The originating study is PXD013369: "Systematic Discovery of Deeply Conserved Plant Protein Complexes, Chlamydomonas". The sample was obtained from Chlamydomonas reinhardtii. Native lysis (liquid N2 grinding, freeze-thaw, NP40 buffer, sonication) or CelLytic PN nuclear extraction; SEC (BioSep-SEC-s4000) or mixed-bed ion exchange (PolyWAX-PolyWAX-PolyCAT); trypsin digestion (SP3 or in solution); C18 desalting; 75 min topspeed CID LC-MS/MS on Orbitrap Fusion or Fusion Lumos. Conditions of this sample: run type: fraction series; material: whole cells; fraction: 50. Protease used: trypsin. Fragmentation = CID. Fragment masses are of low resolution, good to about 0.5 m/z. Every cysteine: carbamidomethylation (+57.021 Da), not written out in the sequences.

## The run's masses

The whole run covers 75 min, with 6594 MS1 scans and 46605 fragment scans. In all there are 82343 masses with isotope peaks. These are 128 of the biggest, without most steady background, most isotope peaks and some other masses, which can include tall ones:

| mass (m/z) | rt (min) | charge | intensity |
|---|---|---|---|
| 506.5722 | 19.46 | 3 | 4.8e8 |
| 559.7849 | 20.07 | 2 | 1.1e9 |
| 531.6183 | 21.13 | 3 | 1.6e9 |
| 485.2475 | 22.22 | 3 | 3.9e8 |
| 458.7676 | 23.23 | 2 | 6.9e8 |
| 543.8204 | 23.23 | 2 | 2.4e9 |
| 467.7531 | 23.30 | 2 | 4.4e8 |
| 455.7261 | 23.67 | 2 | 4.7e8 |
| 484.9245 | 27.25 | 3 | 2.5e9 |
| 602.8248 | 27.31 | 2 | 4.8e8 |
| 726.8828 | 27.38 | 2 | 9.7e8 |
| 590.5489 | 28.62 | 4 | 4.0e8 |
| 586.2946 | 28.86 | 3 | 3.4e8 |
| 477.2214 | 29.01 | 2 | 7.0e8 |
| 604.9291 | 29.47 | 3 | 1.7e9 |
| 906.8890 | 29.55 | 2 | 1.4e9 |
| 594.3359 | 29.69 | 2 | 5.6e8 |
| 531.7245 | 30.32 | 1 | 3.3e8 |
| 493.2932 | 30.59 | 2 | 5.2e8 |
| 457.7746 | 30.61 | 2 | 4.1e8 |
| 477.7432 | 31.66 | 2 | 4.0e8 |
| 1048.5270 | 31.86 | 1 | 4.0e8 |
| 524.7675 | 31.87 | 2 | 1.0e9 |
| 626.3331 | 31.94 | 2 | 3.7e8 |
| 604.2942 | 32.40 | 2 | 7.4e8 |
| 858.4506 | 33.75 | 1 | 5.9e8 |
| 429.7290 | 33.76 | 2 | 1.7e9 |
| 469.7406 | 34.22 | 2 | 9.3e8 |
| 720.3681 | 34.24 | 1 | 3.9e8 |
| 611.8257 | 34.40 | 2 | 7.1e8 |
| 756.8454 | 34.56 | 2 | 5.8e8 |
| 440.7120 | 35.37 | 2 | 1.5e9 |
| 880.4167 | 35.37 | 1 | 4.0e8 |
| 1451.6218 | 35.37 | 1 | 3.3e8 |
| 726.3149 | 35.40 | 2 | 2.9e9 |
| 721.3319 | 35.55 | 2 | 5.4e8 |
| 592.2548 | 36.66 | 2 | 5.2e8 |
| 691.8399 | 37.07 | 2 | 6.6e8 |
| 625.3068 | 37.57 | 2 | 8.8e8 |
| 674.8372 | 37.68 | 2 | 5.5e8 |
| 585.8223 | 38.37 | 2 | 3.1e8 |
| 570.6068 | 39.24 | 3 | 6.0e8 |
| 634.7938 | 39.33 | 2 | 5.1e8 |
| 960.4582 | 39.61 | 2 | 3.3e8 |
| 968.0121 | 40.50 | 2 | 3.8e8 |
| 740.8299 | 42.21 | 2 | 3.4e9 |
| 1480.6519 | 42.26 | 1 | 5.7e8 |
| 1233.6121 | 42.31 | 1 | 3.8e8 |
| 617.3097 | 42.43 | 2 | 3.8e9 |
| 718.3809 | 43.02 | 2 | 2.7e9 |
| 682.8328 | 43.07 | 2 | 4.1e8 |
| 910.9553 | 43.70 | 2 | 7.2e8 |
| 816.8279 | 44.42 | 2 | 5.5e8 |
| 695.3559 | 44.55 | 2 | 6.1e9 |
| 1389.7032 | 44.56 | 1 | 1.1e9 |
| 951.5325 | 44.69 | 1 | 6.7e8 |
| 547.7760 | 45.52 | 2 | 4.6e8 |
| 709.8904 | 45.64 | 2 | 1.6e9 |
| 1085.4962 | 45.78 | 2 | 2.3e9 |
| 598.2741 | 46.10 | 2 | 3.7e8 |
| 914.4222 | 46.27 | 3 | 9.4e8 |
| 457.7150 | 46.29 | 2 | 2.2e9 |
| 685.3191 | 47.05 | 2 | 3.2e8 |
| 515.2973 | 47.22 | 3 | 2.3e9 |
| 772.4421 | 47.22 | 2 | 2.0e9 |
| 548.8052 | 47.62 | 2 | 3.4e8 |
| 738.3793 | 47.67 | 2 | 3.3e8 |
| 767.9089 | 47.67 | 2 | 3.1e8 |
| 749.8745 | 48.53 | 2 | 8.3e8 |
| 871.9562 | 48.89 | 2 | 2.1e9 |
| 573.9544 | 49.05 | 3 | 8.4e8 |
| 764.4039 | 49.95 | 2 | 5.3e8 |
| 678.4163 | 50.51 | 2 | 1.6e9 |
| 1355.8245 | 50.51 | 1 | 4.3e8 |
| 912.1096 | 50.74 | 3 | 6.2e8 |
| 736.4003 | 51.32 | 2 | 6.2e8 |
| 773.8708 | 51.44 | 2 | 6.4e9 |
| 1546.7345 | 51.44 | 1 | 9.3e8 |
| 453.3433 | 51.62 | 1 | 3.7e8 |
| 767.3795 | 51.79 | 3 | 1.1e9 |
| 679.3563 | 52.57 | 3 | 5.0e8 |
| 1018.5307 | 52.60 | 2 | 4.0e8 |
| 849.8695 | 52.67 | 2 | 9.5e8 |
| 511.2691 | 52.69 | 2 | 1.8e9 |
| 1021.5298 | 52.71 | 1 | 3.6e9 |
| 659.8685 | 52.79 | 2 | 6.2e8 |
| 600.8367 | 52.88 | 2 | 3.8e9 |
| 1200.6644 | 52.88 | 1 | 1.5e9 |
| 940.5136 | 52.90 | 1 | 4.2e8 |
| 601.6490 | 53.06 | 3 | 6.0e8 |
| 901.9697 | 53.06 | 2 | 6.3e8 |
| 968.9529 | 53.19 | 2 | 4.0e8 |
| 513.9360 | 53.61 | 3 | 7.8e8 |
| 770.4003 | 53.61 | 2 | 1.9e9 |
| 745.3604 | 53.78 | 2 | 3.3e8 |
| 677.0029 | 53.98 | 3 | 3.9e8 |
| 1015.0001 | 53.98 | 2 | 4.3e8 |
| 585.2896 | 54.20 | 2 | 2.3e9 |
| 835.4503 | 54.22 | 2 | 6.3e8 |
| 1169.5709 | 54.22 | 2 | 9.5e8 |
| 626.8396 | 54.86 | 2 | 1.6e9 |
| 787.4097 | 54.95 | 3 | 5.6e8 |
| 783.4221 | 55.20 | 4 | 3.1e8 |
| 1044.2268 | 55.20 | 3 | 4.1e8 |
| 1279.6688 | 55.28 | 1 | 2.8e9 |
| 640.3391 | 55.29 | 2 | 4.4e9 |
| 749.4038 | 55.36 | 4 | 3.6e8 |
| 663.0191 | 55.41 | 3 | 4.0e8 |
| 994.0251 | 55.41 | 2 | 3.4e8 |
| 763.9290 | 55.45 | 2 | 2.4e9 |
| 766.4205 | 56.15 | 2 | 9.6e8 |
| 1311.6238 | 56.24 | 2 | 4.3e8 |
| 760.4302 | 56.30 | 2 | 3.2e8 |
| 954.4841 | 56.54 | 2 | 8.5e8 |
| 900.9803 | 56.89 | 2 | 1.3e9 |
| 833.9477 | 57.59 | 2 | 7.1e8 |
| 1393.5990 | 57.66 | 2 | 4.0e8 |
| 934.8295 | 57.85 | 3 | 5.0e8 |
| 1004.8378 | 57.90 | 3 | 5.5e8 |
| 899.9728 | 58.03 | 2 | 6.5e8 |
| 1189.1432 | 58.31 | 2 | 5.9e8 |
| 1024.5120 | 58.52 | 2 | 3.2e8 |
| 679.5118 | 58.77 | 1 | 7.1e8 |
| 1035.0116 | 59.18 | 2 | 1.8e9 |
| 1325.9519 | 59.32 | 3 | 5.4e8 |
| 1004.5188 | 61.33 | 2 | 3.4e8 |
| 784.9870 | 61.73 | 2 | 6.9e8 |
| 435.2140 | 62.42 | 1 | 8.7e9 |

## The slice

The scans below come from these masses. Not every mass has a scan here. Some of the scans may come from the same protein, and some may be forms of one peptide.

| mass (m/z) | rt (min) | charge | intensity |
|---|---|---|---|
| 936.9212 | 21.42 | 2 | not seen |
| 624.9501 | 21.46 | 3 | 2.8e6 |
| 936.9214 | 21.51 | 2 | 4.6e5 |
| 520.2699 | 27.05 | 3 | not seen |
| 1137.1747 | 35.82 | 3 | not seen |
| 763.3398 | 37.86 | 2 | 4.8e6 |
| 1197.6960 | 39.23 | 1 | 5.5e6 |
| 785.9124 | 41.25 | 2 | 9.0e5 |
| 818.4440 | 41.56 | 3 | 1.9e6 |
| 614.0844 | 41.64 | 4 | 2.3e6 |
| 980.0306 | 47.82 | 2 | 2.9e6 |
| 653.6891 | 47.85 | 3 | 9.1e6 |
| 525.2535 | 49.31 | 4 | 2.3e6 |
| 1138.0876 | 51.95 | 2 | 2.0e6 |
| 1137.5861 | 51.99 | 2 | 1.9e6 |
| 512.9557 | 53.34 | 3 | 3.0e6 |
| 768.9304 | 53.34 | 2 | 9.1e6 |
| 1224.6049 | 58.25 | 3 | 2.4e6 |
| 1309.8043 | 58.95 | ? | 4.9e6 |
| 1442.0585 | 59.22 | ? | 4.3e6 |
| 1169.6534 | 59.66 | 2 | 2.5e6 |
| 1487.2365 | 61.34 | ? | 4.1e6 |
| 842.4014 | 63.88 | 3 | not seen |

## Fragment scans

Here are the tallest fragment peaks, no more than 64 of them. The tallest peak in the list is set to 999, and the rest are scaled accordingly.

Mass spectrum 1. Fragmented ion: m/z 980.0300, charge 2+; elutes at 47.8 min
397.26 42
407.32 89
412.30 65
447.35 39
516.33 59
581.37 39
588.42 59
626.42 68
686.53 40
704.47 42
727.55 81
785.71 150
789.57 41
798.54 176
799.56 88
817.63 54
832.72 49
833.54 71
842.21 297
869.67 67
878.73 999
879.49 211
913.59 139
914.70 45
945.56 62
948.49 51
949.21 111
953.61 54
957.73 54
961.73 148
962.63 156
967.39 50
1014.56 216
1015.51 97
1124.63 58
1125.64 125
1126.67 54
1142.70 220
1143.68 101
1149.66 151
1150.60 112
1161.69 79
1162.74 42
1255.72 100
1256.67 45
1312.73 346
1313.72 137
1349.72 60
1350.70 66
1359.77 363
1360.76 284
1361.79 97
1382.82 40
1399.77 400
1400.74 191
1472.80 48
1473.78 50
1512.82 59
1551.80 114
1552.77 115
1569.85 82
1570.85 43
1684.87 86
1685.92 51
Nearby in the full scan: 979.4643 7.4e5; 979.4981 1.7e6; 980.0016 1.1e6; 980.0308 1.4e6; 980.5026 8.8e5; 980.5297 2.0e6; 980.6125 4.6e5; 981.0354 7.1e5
Candidate peptides:
  LYLGLSGLQTDATTLHQK, probability 0.99
From: Proteasome subunit beta type-3 (CHLRE_06g267500v5, A0A2K3DN31)
Peak identities:
412.30 y3
447.35 b4
626.42 y5
686.53 b7-H2O
704.47 b7
727.55 y6
785.71 y15^2+
789.57 a8
798.54 y7
817.63 b8
842.21 y16^2+
913.59 y8
914.70 y8 isotope
945.56 b9
1014.56 y9
1015.51 y9 isotope
1124.63 y10-H2O
1125.64 y10-NH3
1126.67 y10-NH3 isotope
1142.70 y10
1161.69 b11
1162.74 b11 isotope
1255.72 y11
1256.67 y11 isotope
1312.73 y12
1313.72 y12 isotope
1382.82 y13-NH3
1399.77 y13
1400.74 y13 isotope
1512.82 y14
1551.80 y15-H2O
1552.77 y15-H2O isotope
1569.85 y15
1570.85 y15 isotope
1684.87 b16
1685.92 b16 isotope

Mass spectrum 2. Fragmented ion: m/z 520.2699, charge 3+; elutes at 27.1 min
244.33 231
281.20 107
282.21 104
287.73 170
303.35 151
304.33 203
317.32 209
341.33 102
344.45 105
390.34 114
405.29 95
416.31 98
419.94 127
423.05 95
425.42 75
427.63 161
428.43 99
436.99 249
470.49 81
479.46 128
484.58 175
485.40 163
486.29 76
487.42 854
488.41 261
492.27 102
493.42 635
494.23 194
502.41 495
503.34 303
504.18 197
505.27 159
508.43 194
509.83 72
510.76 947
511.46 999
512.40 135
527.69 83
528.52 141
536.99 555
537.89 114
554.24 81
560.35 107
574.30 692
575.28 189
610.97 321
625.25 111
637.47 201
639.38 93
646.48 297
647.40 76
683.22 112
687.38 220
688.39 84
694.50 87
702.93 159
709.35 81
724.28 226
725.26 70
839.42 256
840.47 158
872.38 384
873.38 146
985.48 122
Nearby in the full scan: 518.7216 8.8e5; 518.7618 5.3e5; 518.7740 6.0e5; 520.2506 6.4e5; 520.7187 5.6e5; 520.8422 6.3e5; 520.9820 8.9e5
Candidate peptides:
  SHLINSGYISPGASR, probability 0.90
From: Peptidase M11 gametolysin domain-containing protein (CHLRE_03g170850v5, A0A2K3DX32)
Peak identities:
344.45 y7^2+
390.34 y4
436.99 b8^2+
487.42 y5
488.41 y5 isotope
493.42 b9^2+
536.99 b10^2+
574.30 y6
575.28 y6 isotope
610.97 y12^2+
687.38 y7
688.39 y7 isotope
709.35 b7
872.38 b8
873.38 b8 isotope
985.48 b9

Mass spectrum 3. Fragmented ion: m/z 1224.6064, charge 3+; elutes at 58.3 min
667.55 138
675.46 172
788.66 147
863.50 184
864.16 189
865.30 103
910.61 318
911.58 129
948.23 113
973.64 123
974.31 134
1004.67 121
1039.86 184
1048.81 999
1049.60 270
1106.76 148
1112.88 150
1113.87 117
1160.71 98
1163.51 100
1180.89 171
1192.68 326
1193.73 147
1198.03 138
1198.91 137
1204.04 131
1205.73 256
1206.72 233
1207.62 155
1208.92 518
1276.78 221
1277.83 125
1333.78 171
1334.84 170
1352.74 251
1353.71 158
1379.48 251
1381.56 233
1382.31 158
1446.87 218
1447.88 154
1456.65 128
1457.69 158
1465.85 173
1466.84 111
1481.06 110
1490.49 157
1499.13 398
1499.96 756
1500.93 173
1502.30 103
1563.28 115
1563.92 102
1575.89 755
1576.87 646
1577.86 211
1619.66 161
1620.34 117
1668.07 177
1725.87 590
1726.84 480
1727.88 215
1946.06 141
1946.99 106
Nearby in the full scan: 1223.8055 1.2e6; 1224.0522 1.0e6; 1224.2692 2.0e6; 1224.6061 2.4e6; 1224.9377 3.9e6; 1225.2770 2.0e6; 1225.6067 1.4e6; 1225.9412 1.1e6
Candidate peptides:
  RFGPYFAAPVVAGLEPDGTPYLCGMDTIGAIESAK picked at isotope +1, probability 0.90
From: Proteasome subunit beta type-3 (CHLRE_06g267500v5, A0A2K3DN31)
Peak identities:
667.55 b13^2+
675.46 y7
788.66 b15^2+ or y8
863.50 y16^2+
910.61 b8
911.58 b8 isotope
973.64 b19^2+
1004.67 y10
1048.81 y20^2+
1106.76 b10
1192.68 y12
1193.73 y12 isotope
1198.03 y23^2+
1205.73 b11
1206.72 b11 isotope
1276.78 b12
1277.83 b12 isotope
1333.78 b13
1334.84 b13 isotope
1352.74 y13
1353.71 y13 isotope
1381.56 y27^2+
1446.87 b14
1447.88 b14 isotope
1465.85 y14
1466.84 y14 isotope
1499.13 b28^2+
1575.89 b15
1576.87 b15 isotope
1619.66 b31^2+
1725.87 y16
1726.84 y16 isotope
1946.06 b19
1946.99 b19 isotope

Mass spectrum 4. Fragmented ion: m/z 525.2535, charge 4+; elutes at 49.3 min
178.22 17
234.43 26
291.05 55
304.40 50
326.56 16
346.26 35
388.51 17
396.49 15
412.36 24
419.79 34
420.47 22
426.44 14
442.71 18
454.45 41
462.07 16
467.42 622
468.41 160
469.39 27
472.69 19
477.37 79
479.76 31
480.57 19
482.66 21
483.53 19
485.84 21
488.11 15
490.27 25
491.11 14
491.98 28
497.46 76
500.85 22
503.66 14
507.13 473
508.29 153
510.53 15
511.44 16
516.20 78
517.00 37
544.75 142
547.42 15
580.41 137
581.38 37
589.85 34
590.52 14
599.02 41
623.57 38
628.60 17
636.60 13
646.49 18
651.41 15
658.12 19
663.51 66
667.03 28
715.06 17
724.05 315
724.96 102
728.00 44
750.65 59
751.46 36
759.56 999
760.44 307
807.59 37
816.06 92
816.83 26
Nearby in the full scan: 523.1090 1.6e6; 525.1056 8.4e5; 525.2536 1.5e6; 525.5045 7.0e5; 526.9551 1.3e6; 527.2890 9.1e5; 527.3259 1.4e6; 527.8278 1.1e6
Candidate peptides:
  DMKPSTFGHMLSNALYER picked at isotope +1, probability 0.99
From: Proteasome subunit beta type-3 (CHLRE_06g267500v5, A0A2K3DN31)
Peak identities:
304.40 y2
454.45 b4-H2O
467.42 y3
468.41 y3 isotope
544.75 b15^3+
580.41 y4
581.38 y4 isotope
623.57 b11^2+
667.03 b12^2+
724.05 b13^2+
759.56 b14^2+
807.59 b7
816.06 b15^2+

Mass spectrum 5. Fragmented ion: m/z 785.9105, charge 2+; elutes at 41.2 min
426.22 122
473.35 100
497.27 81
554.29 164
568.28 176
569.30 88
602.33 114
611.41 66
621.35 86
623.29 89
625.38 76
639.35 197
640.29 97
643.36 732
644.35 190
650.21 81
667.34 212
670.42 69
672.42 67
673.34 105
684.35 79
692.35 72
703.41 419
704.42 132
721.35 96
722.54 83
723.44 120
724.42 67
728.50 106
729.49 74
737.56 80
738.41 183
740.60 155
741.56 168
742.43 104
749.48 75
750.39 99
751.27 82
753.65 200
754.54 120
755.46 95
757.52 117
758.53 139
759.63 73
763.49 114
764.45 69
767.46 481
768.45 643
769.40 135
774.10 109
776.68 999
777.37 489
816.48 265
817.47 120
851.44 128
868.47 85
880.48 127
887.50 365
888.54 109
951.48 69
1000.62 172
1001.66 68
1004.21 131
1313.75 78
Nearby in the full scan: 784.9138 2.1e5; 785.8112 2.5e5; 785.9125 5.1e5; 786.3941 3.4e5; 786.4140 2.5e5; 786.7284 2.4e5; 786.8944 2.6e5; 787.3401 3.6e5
Candidate peptides:
  QEANQLAITELQGR, probability 0.99
From: Uncharacterized protein (CHLRE_09g391100v5, A0A2K3DDH8)
Peak identities:
426.22 b4-NH3
473.35 y4
554.29 b5-NH3
602.33 y5
667.34 b6-NH3
684.35 b6
703.41 y6
704.42 y6 isotope
738.41 b7-NH3
776.68 parent-H2O^2+
816.48 y7
817.47 y7 isotope
851.44 b8-NH3
868.47 b8
887.50 y8
888.54 y8 isotope
951.48 b9-H2O
1000.62 y9
1001.66 y9 isotope
1313.75 y12

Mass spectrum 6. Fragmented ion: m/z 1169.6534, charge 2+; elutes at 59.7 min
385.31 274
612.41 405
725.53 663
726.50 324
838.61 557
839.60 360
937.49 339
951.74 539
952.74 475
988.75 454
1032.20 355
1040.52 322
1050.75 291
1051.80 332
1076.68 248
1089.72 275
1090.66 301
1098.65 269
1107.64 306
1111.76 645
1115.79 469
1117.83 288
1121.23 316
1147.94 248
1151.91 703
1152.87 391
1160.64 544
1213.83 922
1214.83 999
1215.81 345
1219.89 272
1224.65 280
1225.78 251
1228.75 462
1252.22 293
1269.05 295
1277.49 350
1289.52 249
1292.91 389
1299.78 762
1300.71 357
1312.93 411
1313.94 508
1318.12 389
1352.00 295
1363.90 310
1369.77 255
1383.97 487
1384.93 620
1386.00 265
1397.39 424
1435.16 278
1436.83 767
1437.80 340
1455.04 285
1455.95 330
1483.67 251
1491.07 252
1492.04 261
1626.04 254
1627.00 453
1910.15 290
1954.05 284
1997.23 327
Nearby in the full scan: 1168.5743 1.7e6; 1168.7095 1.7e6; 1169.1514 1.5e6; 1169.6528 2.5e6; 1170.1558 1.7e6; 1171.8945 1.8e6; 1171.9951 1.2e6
Candidate peptides:
  QNVSGPEGNAAVYVLLLQVPLR picked at isotope +1, probability 0.55
  QNVSGPEGN[+0.9840]AAVYVLLLQVPLR, probability 0.30
  QN[+0.9840]VSGPEGNAAVYVLLLQVPLR, probability 0.10
From: Uncharacterized protein (CHLRE_02g142206v5, A0A2K3E4D4)
Peak identities (best match):
385.31 y3
612.41 y5
725.53 y6
726.50 y6 isotope
838.61 y7
839.60 y7 isotope
937.49 b10-NH3
951.74 y8
1050.75 y9
1213.83 y10
1312.93 y11
1369.77 b14-NH3
1383.97 y12
1455.04 y13
1626.04 y15

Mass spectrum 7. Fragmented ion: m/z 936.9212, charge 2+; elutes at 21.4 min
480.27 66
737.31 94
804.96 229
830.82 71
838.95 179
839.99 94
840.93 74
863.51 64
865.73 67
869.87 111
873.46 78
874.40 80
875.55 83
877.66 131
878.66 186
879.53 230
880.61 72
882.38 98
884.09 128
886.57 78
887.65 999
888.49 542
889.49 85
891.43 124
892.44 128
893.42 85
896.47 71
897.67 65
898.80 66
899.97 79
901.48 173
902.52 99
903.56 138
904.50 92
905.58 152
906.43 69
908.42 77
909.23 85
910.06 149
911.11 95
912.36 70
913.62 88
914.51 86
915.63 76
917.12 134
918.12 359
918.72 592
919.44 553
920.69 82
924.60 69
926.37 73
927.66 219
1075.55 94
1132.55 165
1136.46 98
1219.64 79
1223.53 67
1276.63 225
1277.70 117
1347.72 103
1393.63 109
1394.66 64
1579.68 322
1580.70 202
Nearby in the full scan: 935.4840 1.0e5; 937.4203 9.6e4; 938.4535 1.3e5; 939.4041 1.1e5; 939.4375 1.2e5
Candidate peptides:
  YTSSSAGSGGSGHSGIADFK, probability 0.99
From: Uncharacterized protein (CHLRE_02g142206v5, A0A2K3E4D4)
Peak identities:
480.27 y4
737.31 y7
804.96 y18^2+
874.40 y8
1075.55 y11
1132.55 y12
1136.46 b13
1219.64 y13
1223.53 b14
1276.63 y14
1277.70 y14 isotope
1347.72 y15
1393.63 b16
1394.66 b16 isotope
1579.68 b18
1580.70 b18 isotope

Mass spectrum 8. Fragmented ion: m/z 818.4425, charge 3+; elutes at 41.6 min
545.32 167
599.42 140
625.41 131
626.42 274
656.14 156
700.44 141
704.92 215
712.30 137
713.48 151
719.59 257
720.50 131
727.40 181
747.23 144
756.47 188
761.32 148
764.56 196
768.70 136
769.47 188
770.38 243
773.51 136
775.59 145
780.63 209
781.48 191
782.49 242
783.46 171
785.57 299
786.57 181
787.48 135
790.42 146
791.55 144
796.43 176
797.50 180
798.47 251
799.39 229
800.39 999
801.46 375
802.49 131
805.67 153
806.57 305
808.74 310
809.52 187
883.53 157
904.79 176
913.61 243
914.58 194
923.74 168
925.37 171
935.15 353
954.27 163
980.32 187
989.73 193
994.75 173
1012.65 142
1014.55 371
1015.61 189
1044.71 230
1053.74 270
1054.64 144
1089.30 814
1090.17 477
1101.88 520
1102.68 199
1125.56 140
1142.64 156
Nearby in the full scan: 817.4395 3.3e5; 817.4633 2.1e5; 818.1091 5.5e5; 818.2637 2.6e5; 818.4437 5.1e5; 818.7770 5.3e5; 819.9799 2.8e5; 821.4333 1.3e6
Candidate peptides:
  IHDKLYLGLSGLQTDATTLHQK picked at isotope +1, probability 0.95
From: Proteasome subunit beta type-3 (CHLRE_06g267500v5, A0A2K3DN31)
Peak identities:
599.42 b11^2+
626.42 y5
656.14 b12^2+
700.44 y13^2+
727.40 y6
770.38 b6 or b14^2+
785.57 y15^2+
798.47 y7
883.53 b7
913.61 y8
923.74 y17^2+
980.32 y18^2+
1014.55 y9
1015.61 y9 isotope
1053.74 b9
1054.64 b9 isotope
1101.88 y20^2+
1142.64 y10

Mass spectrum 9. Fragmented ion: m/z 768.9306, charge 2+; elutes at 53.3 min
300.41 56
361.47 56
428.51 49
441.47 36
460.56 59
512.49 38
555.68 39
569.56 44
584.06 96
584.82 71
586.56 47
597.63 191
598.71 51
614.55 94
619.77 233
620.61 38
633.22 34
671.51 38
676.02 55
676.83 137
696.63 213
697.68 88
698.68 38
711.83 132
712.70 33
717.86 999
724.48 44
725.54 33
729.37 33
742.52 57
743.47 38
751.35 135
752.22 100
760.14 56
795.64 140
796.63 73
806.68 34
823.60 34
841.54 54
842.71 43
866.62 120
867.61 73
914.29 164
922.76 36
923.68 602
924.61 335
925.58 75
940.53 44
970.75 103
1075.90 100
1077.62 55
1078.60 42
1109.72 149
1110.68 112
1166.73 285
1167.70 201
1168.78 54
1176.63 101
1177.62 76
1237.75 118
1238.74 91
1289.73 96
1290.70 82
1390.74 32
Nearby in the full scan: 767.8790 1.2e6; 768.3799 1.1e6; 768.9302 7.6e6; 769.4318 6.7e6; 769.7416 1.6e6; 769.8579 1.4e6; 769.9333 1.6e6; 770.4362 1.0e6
Candidate peptides:
  DALAGWGAVVHVITK, probability 0.99
From: Proteasome subunit beta type-3 (CHLRE_06g267500v5, A0A2K3DN31)
Peak identities:
584.06 y11^2+
597.63 y5
598.71 y5 isotope
614.55 b6
619.77 y12^2+
671.51 b7
676.02 y13^2+
696.63 y6
697.68 y6 isotope
711.83 y14^2+
724.48 b8-H2O
742.52 b8
760.14 parent-H2O^2+
795.64 y7
796.63 y7 isotope
823.60 b9-H2O
841.54 b9
866.62 y8
867.61 y8 isotope
923.68 y9
924.61 y9 isotope
940.53 b10
1077.62 b11
1078.60 b11 isotope
1109.72 y10
1110.68 y10 isotope
1166.73 y11
1167.70 y11 isotope
1176.63 b12
1177.62 b12 isotope
1237.75 y12
1238.74 y12 isotope
1289.73 b13
1290.70 b13 isotope
1390.74 b14

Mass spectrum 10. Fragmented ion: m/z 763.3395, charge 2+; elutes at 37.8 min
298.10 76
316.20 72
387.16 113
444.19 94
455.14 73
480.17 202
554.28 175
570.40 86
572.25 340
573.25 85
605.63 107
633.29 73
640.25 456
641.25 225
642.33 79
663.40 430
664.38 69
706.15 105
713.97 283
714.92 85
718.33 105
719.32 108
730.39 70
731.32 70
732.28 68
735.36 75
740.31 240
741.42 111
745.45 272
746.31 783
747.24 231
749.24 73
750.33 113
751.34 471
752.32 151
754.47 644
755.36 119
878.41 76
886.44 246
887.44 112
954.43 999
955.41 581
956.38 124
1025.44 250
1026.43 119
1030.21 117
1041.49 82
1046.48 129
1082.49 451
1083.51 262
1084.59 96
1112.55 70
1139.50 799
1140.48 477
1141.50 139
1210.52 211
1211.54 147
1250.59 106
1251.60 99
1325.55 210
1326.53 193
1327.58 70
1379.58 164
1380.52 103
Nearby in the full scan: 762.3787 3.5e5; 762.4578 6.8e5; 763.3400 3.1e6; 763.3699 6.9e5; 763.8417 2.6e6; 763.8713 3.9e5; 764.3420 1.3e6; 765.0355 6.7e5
Candidate peptides:
  VTDAGGAWQCGFEK, probability 0.99
From: Uncharacterized protein (CHLRE_02g142206v5, A0A2K3E4D4)
Peak identities:
298.10 b3-H2O
316.20 b3
387.16 b4
444.19 b5
480.17 y4
554.28 b7-H2O
570.40 y10^2+
572.25 b7
573.25 b7 isotope
640.25 y5
641.25 y5 isotope
663.40 y12^2+
713.97 y13^2+
730.39 a8
740.31 b8-H2O
741.42 b8-H2O isotope
750.33 y6-H2O
751.34 y6-NH3
752.32 y6-NH3 isotope
754.47 parent-H2O^2+
886.44 b9
887.44 b9 isotope
954.43 y7
955.41 y7 isotope
1025.44 y8
1026.43 y8 isotope
1046.48 b10
1082.49 y9
1083.51 y9 isotope
1139.50 y10
1140.48 y10 isotope
1210.52 y11
1211.54 y11 isotope
1250.59 b12
1251.60 b12 isotope
1325.55 y12
1326.53 y12 isotope
1379.58 b13
1380.52 b13 isotope

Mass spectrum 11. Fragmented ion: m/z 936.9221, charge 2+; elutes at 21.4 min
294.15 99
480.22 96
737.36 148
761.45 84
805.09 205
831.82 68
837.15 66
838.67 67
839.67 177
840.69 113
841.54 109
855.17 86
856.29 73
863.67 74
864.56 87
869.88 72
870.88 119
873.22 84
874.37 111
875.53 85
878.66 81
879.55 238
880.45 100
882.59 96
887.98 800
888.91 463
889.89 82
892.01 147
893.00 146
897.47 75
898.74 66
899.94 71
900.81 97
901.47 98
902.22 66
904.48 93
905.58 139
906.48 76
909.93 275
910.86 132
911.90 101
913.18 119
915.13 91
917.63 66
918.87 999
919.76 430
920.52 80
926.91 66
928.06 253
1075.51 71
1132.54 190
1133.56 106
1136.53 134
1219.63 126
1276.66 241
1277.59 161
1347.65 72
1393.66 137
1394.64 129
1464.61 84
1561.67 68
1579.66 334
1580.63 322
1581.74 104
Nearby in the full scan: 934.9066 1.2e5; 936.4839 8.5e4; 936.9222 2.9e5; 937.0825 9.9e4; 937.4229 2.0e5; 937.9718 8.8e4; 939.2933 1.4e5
Same precursor as scan 7 and at about the same time. Shared peaks include that scan's y7, y8, y11, y12, y13, y14, y15 and y18^2+.
Candidate peptides:
  YTSSSAGSGGSGHSGIADFK, probability 0.99
From: Uncharacterized protein (CHLRE_02g142206v5, A0A2K3E4D4)
Peak identities:
294.15 y2
480.22 y4
737.36 y7
761.45 y17^2+
805.09 y18^2+
874.37 y8
928.06 parent-H2O^2+
1075.51 y11
1132.54 y12
1133.56 y12 isotope
1136.53 b13
1219.63 y13
1276.66 y14
1277.59 y14 isotope
1347.65 y15
1393.66 b16
1394.64 b16 isotope
1464.61 b17
1561.67 b18-H2O
1579.66 b18
1580.63 b18 isotope

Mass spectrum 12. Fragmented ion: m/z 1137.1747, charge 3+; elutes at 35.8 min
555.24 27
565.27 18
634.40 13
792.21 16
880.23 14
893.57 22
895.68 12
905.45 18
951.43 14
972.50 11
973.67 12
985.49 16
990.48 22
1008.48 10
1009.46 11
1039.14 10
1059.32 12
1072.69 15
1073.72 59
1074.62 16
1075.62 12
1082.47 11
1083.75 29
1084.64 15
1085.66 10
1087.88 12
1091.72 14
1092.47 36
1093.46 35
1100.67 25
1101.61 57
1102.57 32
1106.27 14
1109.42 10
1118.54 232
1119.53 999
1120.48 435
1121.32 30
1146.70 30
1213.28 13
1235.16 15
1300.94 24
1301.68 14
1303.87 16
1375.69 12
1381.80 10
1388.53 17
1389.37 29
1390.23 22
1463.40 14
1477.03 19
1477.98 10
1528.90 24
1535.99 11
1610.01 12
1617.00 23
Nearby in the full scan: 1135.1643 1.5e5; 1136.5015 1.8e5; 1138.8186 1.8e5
Candidate peptides:
  SHLINSGYISPGASRLVCDDGPGDGSSSSSNCR, probability 0.80
  another sequence or form, probability 0.20
From: Peptidase M11 gametolysin domain-containing protein (CHLRE_03g170850v5, A0A2K3DX32), if the peptide is right
Peak identities:
1092.47 y21^2+
1100.67 b21^2+

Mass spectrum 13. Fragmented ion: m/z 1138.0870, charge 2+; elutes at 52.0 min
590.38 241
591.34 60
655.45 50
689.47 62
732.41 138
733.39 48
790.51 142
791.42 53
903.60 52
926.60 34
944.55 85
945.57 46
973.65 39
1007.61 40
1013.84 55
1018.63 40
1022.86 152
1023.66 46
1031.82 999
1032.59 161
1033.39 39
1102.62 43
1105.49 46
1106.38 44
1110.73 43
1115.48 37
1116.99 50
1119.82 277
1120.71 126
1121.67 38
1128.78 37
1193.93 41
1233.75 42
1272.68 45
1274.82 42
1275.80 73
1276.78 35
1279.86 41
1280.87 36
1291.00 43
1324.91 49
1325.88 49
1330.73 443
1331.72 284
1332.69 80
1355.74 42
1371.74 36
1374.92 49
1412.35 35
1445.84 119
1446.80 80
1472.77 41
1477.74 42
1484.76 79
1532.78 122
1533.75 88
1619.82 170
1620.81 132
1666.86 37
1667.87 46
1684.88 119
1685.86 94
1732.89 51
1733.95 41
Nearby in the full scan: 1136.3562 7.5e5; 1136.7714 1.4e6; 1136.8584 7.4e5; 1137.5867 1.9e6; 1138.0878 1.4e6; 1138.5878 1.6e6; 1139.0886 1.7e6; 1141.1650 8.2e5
Candidate peptides:
  LVPTMLSSDPTNDITVGSASLR picked at isotope +1, probability 0.99
From: Peptidase M11 gametolysin domain-containing protein (CHLRE_03g170850v5, A0A2K3DX32)
Peak identities:
590.38 y6
591.34 y6 isotope
655.45 b6
689.47 y7
790.51 y8
791.42 y8 isotope
903.60 y9
926.60 b9-H2O
944.55 b9
945.57 b9 isotope
1018.63 y10
1031.82 y20^2+
1128.78 parent-H2O^2+
1233.75 y12
1330.73 y13
1331.72 y13 isotope
1371.74 b13
1445.84 y14
1446.80 y14 isotope
1484.76 b14
1532.78 y15
1533.75 y15 isotope
1619.82 y16
1620.81 y16 isotope
1666.86 b16-H2O
1667.87 b16-NH3
1684.88 b16
1685.86 b16 isotope
1732.89 y17
1733.95 y17 isotope

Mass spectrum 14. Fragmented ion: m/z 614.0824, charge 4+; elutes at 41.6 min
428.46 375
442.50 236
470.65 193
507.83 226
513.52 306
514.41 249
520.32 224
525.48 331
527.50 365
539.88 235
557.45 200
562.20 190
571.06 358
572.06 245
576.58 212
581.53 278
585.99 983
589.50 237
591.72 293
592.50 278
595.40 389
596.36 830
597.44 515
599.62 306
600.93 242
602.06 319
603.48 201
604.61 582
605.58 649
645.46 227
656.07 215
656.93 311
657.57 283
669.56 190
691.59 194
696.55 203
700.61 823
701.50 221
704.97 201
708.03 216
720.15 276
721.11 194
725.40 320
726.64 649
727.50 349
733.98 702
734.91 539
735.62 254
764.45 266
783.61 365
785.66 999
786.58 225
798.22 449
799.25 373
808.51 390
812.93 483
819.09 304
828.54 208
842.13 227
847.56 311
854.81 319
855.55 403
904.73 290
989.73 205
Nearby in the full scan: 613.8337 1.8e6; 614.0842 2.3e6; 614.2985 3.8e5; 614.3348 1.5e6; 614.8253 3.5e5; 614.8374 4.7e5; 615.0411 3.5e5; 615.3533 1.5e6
Candidate peptides:
  IHDKLYLGLSGLQ[+0.9840]TDATTLHQK, probability 0.70
  IHDKLYLGLSGLQTDATTLHQK picked at isotope +1, probability 0.15
  another sequence or form, probability 0.15
From: Proteasome subunit beta type-3 (CHLRE_06g267500v5, A0A2K3DN31)
Peak identities (best match):
442.50 b7^2+
525.48 y4
527.50 b9^2+
571.06 b10^2+
589.50 b5-H2O
599.62 b11^2+
656.07 b12^2+
657.57 y12^2+
828.54 b15^2+

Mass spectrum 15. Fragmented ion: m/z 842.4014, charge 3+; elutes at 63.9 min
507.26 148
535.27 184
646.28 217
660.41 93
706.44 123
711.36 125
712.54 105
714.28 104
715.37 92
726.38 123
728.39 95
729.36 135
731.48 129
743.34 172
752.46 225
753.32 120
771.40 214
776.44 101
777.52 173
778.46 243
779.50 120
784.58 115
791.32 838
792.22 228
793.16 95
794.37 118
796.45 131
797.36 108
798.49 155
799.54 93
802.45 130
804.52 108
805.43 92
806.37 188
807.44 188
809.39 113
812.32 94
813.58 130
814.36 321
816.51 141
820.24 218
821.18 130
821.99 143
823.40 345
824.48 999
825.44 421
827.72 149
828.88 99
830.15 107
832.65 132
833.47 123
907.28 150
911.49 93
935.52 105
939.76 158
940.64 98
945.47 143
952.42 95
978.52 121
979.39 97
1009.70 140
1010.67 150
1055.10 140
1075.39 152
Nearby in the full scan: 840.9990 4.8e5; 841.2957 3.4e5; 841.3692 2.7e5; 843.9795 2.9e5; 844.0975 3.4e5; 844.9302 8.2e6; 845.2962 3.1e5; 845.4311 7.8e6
Candidate peptides: unassigned

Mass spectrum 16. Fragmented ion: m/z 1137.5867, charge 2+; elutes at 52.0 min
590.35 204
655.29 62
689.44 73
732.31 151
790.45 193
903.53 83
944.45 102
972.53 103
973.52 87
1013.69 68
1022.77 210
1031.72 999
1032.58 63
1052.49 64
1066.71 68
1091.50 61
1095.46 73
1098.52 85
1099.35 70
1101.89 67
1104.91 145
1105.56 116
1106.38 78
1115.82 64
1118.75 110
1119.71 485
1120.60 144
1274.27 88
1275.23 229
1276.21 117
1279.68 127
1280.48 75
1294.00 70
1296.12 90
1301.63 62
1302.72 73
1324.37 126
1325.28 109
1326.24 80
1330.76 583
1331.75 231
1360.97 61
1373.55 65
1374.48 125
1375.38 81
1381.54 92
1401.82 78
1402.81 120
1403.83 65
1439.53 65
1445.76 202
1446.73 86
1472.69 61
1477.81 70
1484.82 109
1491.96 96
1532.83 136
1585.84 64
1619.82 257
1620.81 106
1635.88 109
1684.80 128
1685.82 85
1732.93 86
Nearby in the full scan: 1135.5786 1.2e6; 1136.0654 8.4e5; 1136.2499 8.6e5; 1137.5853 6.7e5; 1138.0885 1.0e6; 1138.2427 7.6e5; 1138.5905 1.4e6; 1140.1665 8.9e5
Candidate peptides:
  LVPTMLSSDPTNDITVGSASLR, probability 0.90
From: Peptidase M11 gametolysin domain-containing protein (CHLRE_03g170850v5, A0A2K3DX32)
Peak identities:
590.35 y6
655.29 b6
689.44 y7
790.45 y8
903.53 y9
944.45 b9
1013.69 a10
1031.72 y20^2+
1330.76 y13
1331.75 y13 isotope
1445.76 y14
1446.73 y14 isotope
1484.82 b14
1532.83 y15
1585.84 b15
1619.82 y16
1620.81 y16 isotope
1684.80 b16
1685.82 b16 isotope
1732.93 y17

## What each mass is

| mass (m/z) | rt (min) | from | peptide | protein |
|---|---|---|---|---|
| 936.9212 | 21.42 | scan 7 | YTSSSAGSGGSGHSGIADFK | Uncharacterized protein (A0A2K3E4D4) |
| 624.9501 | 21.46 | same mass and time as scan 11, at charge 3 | YTSSSAGSGGSGHSGIADFK | Uncharacterized protein (A0A2K3E4D4) |
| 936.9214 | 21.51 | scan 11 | YTSSSAGSGGSGHSGIADFK | Uncharacterized protein (A0A2K3E4D4) |
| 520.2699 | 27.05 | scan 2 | SHLINSGYISPGASR | Peptidase M11 gametolysin domain-containing protein (A0A2K3DX32) |
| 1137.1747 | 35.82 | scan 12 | SHLINSGYISPGASRLVCDDGPGDGSSSSSNCR (uncertain) | Peptidase M11 gametolysin domain-containing protein (A0A2K3DX32), if the peptide is right |
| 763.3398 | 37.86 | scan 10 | VTDAGGAWQCGFEK | Uncharacterized protein (A0A2K3E4D4) |
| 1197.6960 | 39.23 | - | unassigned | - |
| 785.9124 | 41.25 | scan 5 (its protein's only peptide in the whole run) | QEANQLAITELQGR | Uncharacterized protein (A0A2K3DDH8) (rests on one peptide) |
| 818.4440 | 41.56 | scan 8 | IHDKLYLGLSGLQTDATTLHQK picked at isotope +1 | Proteasome subunit beta type-3 (A0A2K3DN31) |
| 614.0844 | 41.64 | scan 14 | IHDKLYLGLSGLQ[+0.9840]TDATTLHQK (uncertain) | Proteasome subunit beta type-3 (A0A2K3DN31) |
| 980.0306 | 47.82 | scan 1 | LYLGLSGLQTDATTLHQK | Proteasome subunit beta type-3 (A0A2K3DN31) |
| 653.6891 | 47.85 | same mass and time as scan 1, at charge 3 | LYLGLSGLQTDATTLHQK | Proteasome subunit beta type-3 (A0A2K3DN31) |
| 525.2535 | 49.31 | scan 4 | DMKPSTFGHMLSNALYER picked at isotope +1 | Proteasome subunit beta type-3 (A0A2K3DN31) |
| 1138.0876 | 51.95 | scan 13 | LVPTMLSSDPTNDITVGSASLR picked at isotope +1 | Peptidase M11 gametolysin domain-containing protein (A0A2K3DX32) |
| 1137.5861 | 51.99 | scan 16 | LVPTMLSSDPTNDITVGSASLR | Peptidase M11 gametolysin domain-containing protein (A0A2K3DX32) |
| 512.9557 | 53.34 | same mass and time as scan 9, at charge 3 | DALAGWGAVVHVITK | Proteasome subunit beta type-3 (A0A2K3DN31) |
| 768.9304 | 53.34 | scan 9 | DALAGWGAVVHVITK | Proteasome subunit beta type-3 (A0A2K3DN31) |
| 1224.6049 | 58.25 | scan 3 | RFGPYFAAPVVAGLEPDGTPYLCGMDTIGAIESAK picked at isotope +1 | Proteasome subunit beta type-3 (A0A2K3DN31) |
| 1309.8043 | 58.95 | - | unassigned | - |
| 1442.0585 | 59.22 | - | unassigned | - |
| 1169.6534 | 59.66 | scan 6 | QNVSGPEGNAAVYVLLLQVPLR picked at isotope +1 (uncertain) | Uncharacterized protein (A0A2K3E4D4) |
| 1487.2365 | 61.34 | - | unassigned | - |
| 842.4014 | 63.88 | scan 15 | unassigned | - |

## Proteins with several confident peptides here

- Scans 1, 3, 4, 8, 9 and 14: 5 peptides of Proteasome subunit beta type-3 (CHLRE_06g267500v5, A0A2K3DN31). These scans cover residues 11-32, 47-99 and 143-157 of its 170 residues.
- Scans 2, 13 and 16: 2 peptides of Peptidase M11 gametolysin domain-containing protein (CHLRE_03g170850v5, A0A2K3DX32). These scans cover residues 113-134 and 416-430 of its 653 residues. Scan 12 may belong here too.
- Scans 6, 7, 10 and 11: 3 peptides of Uncharacterized protein (CHLRE_02g142206v5, A0A2K3E4D4). These scans cover residues 85-104 and 223-258 of its 302 residues.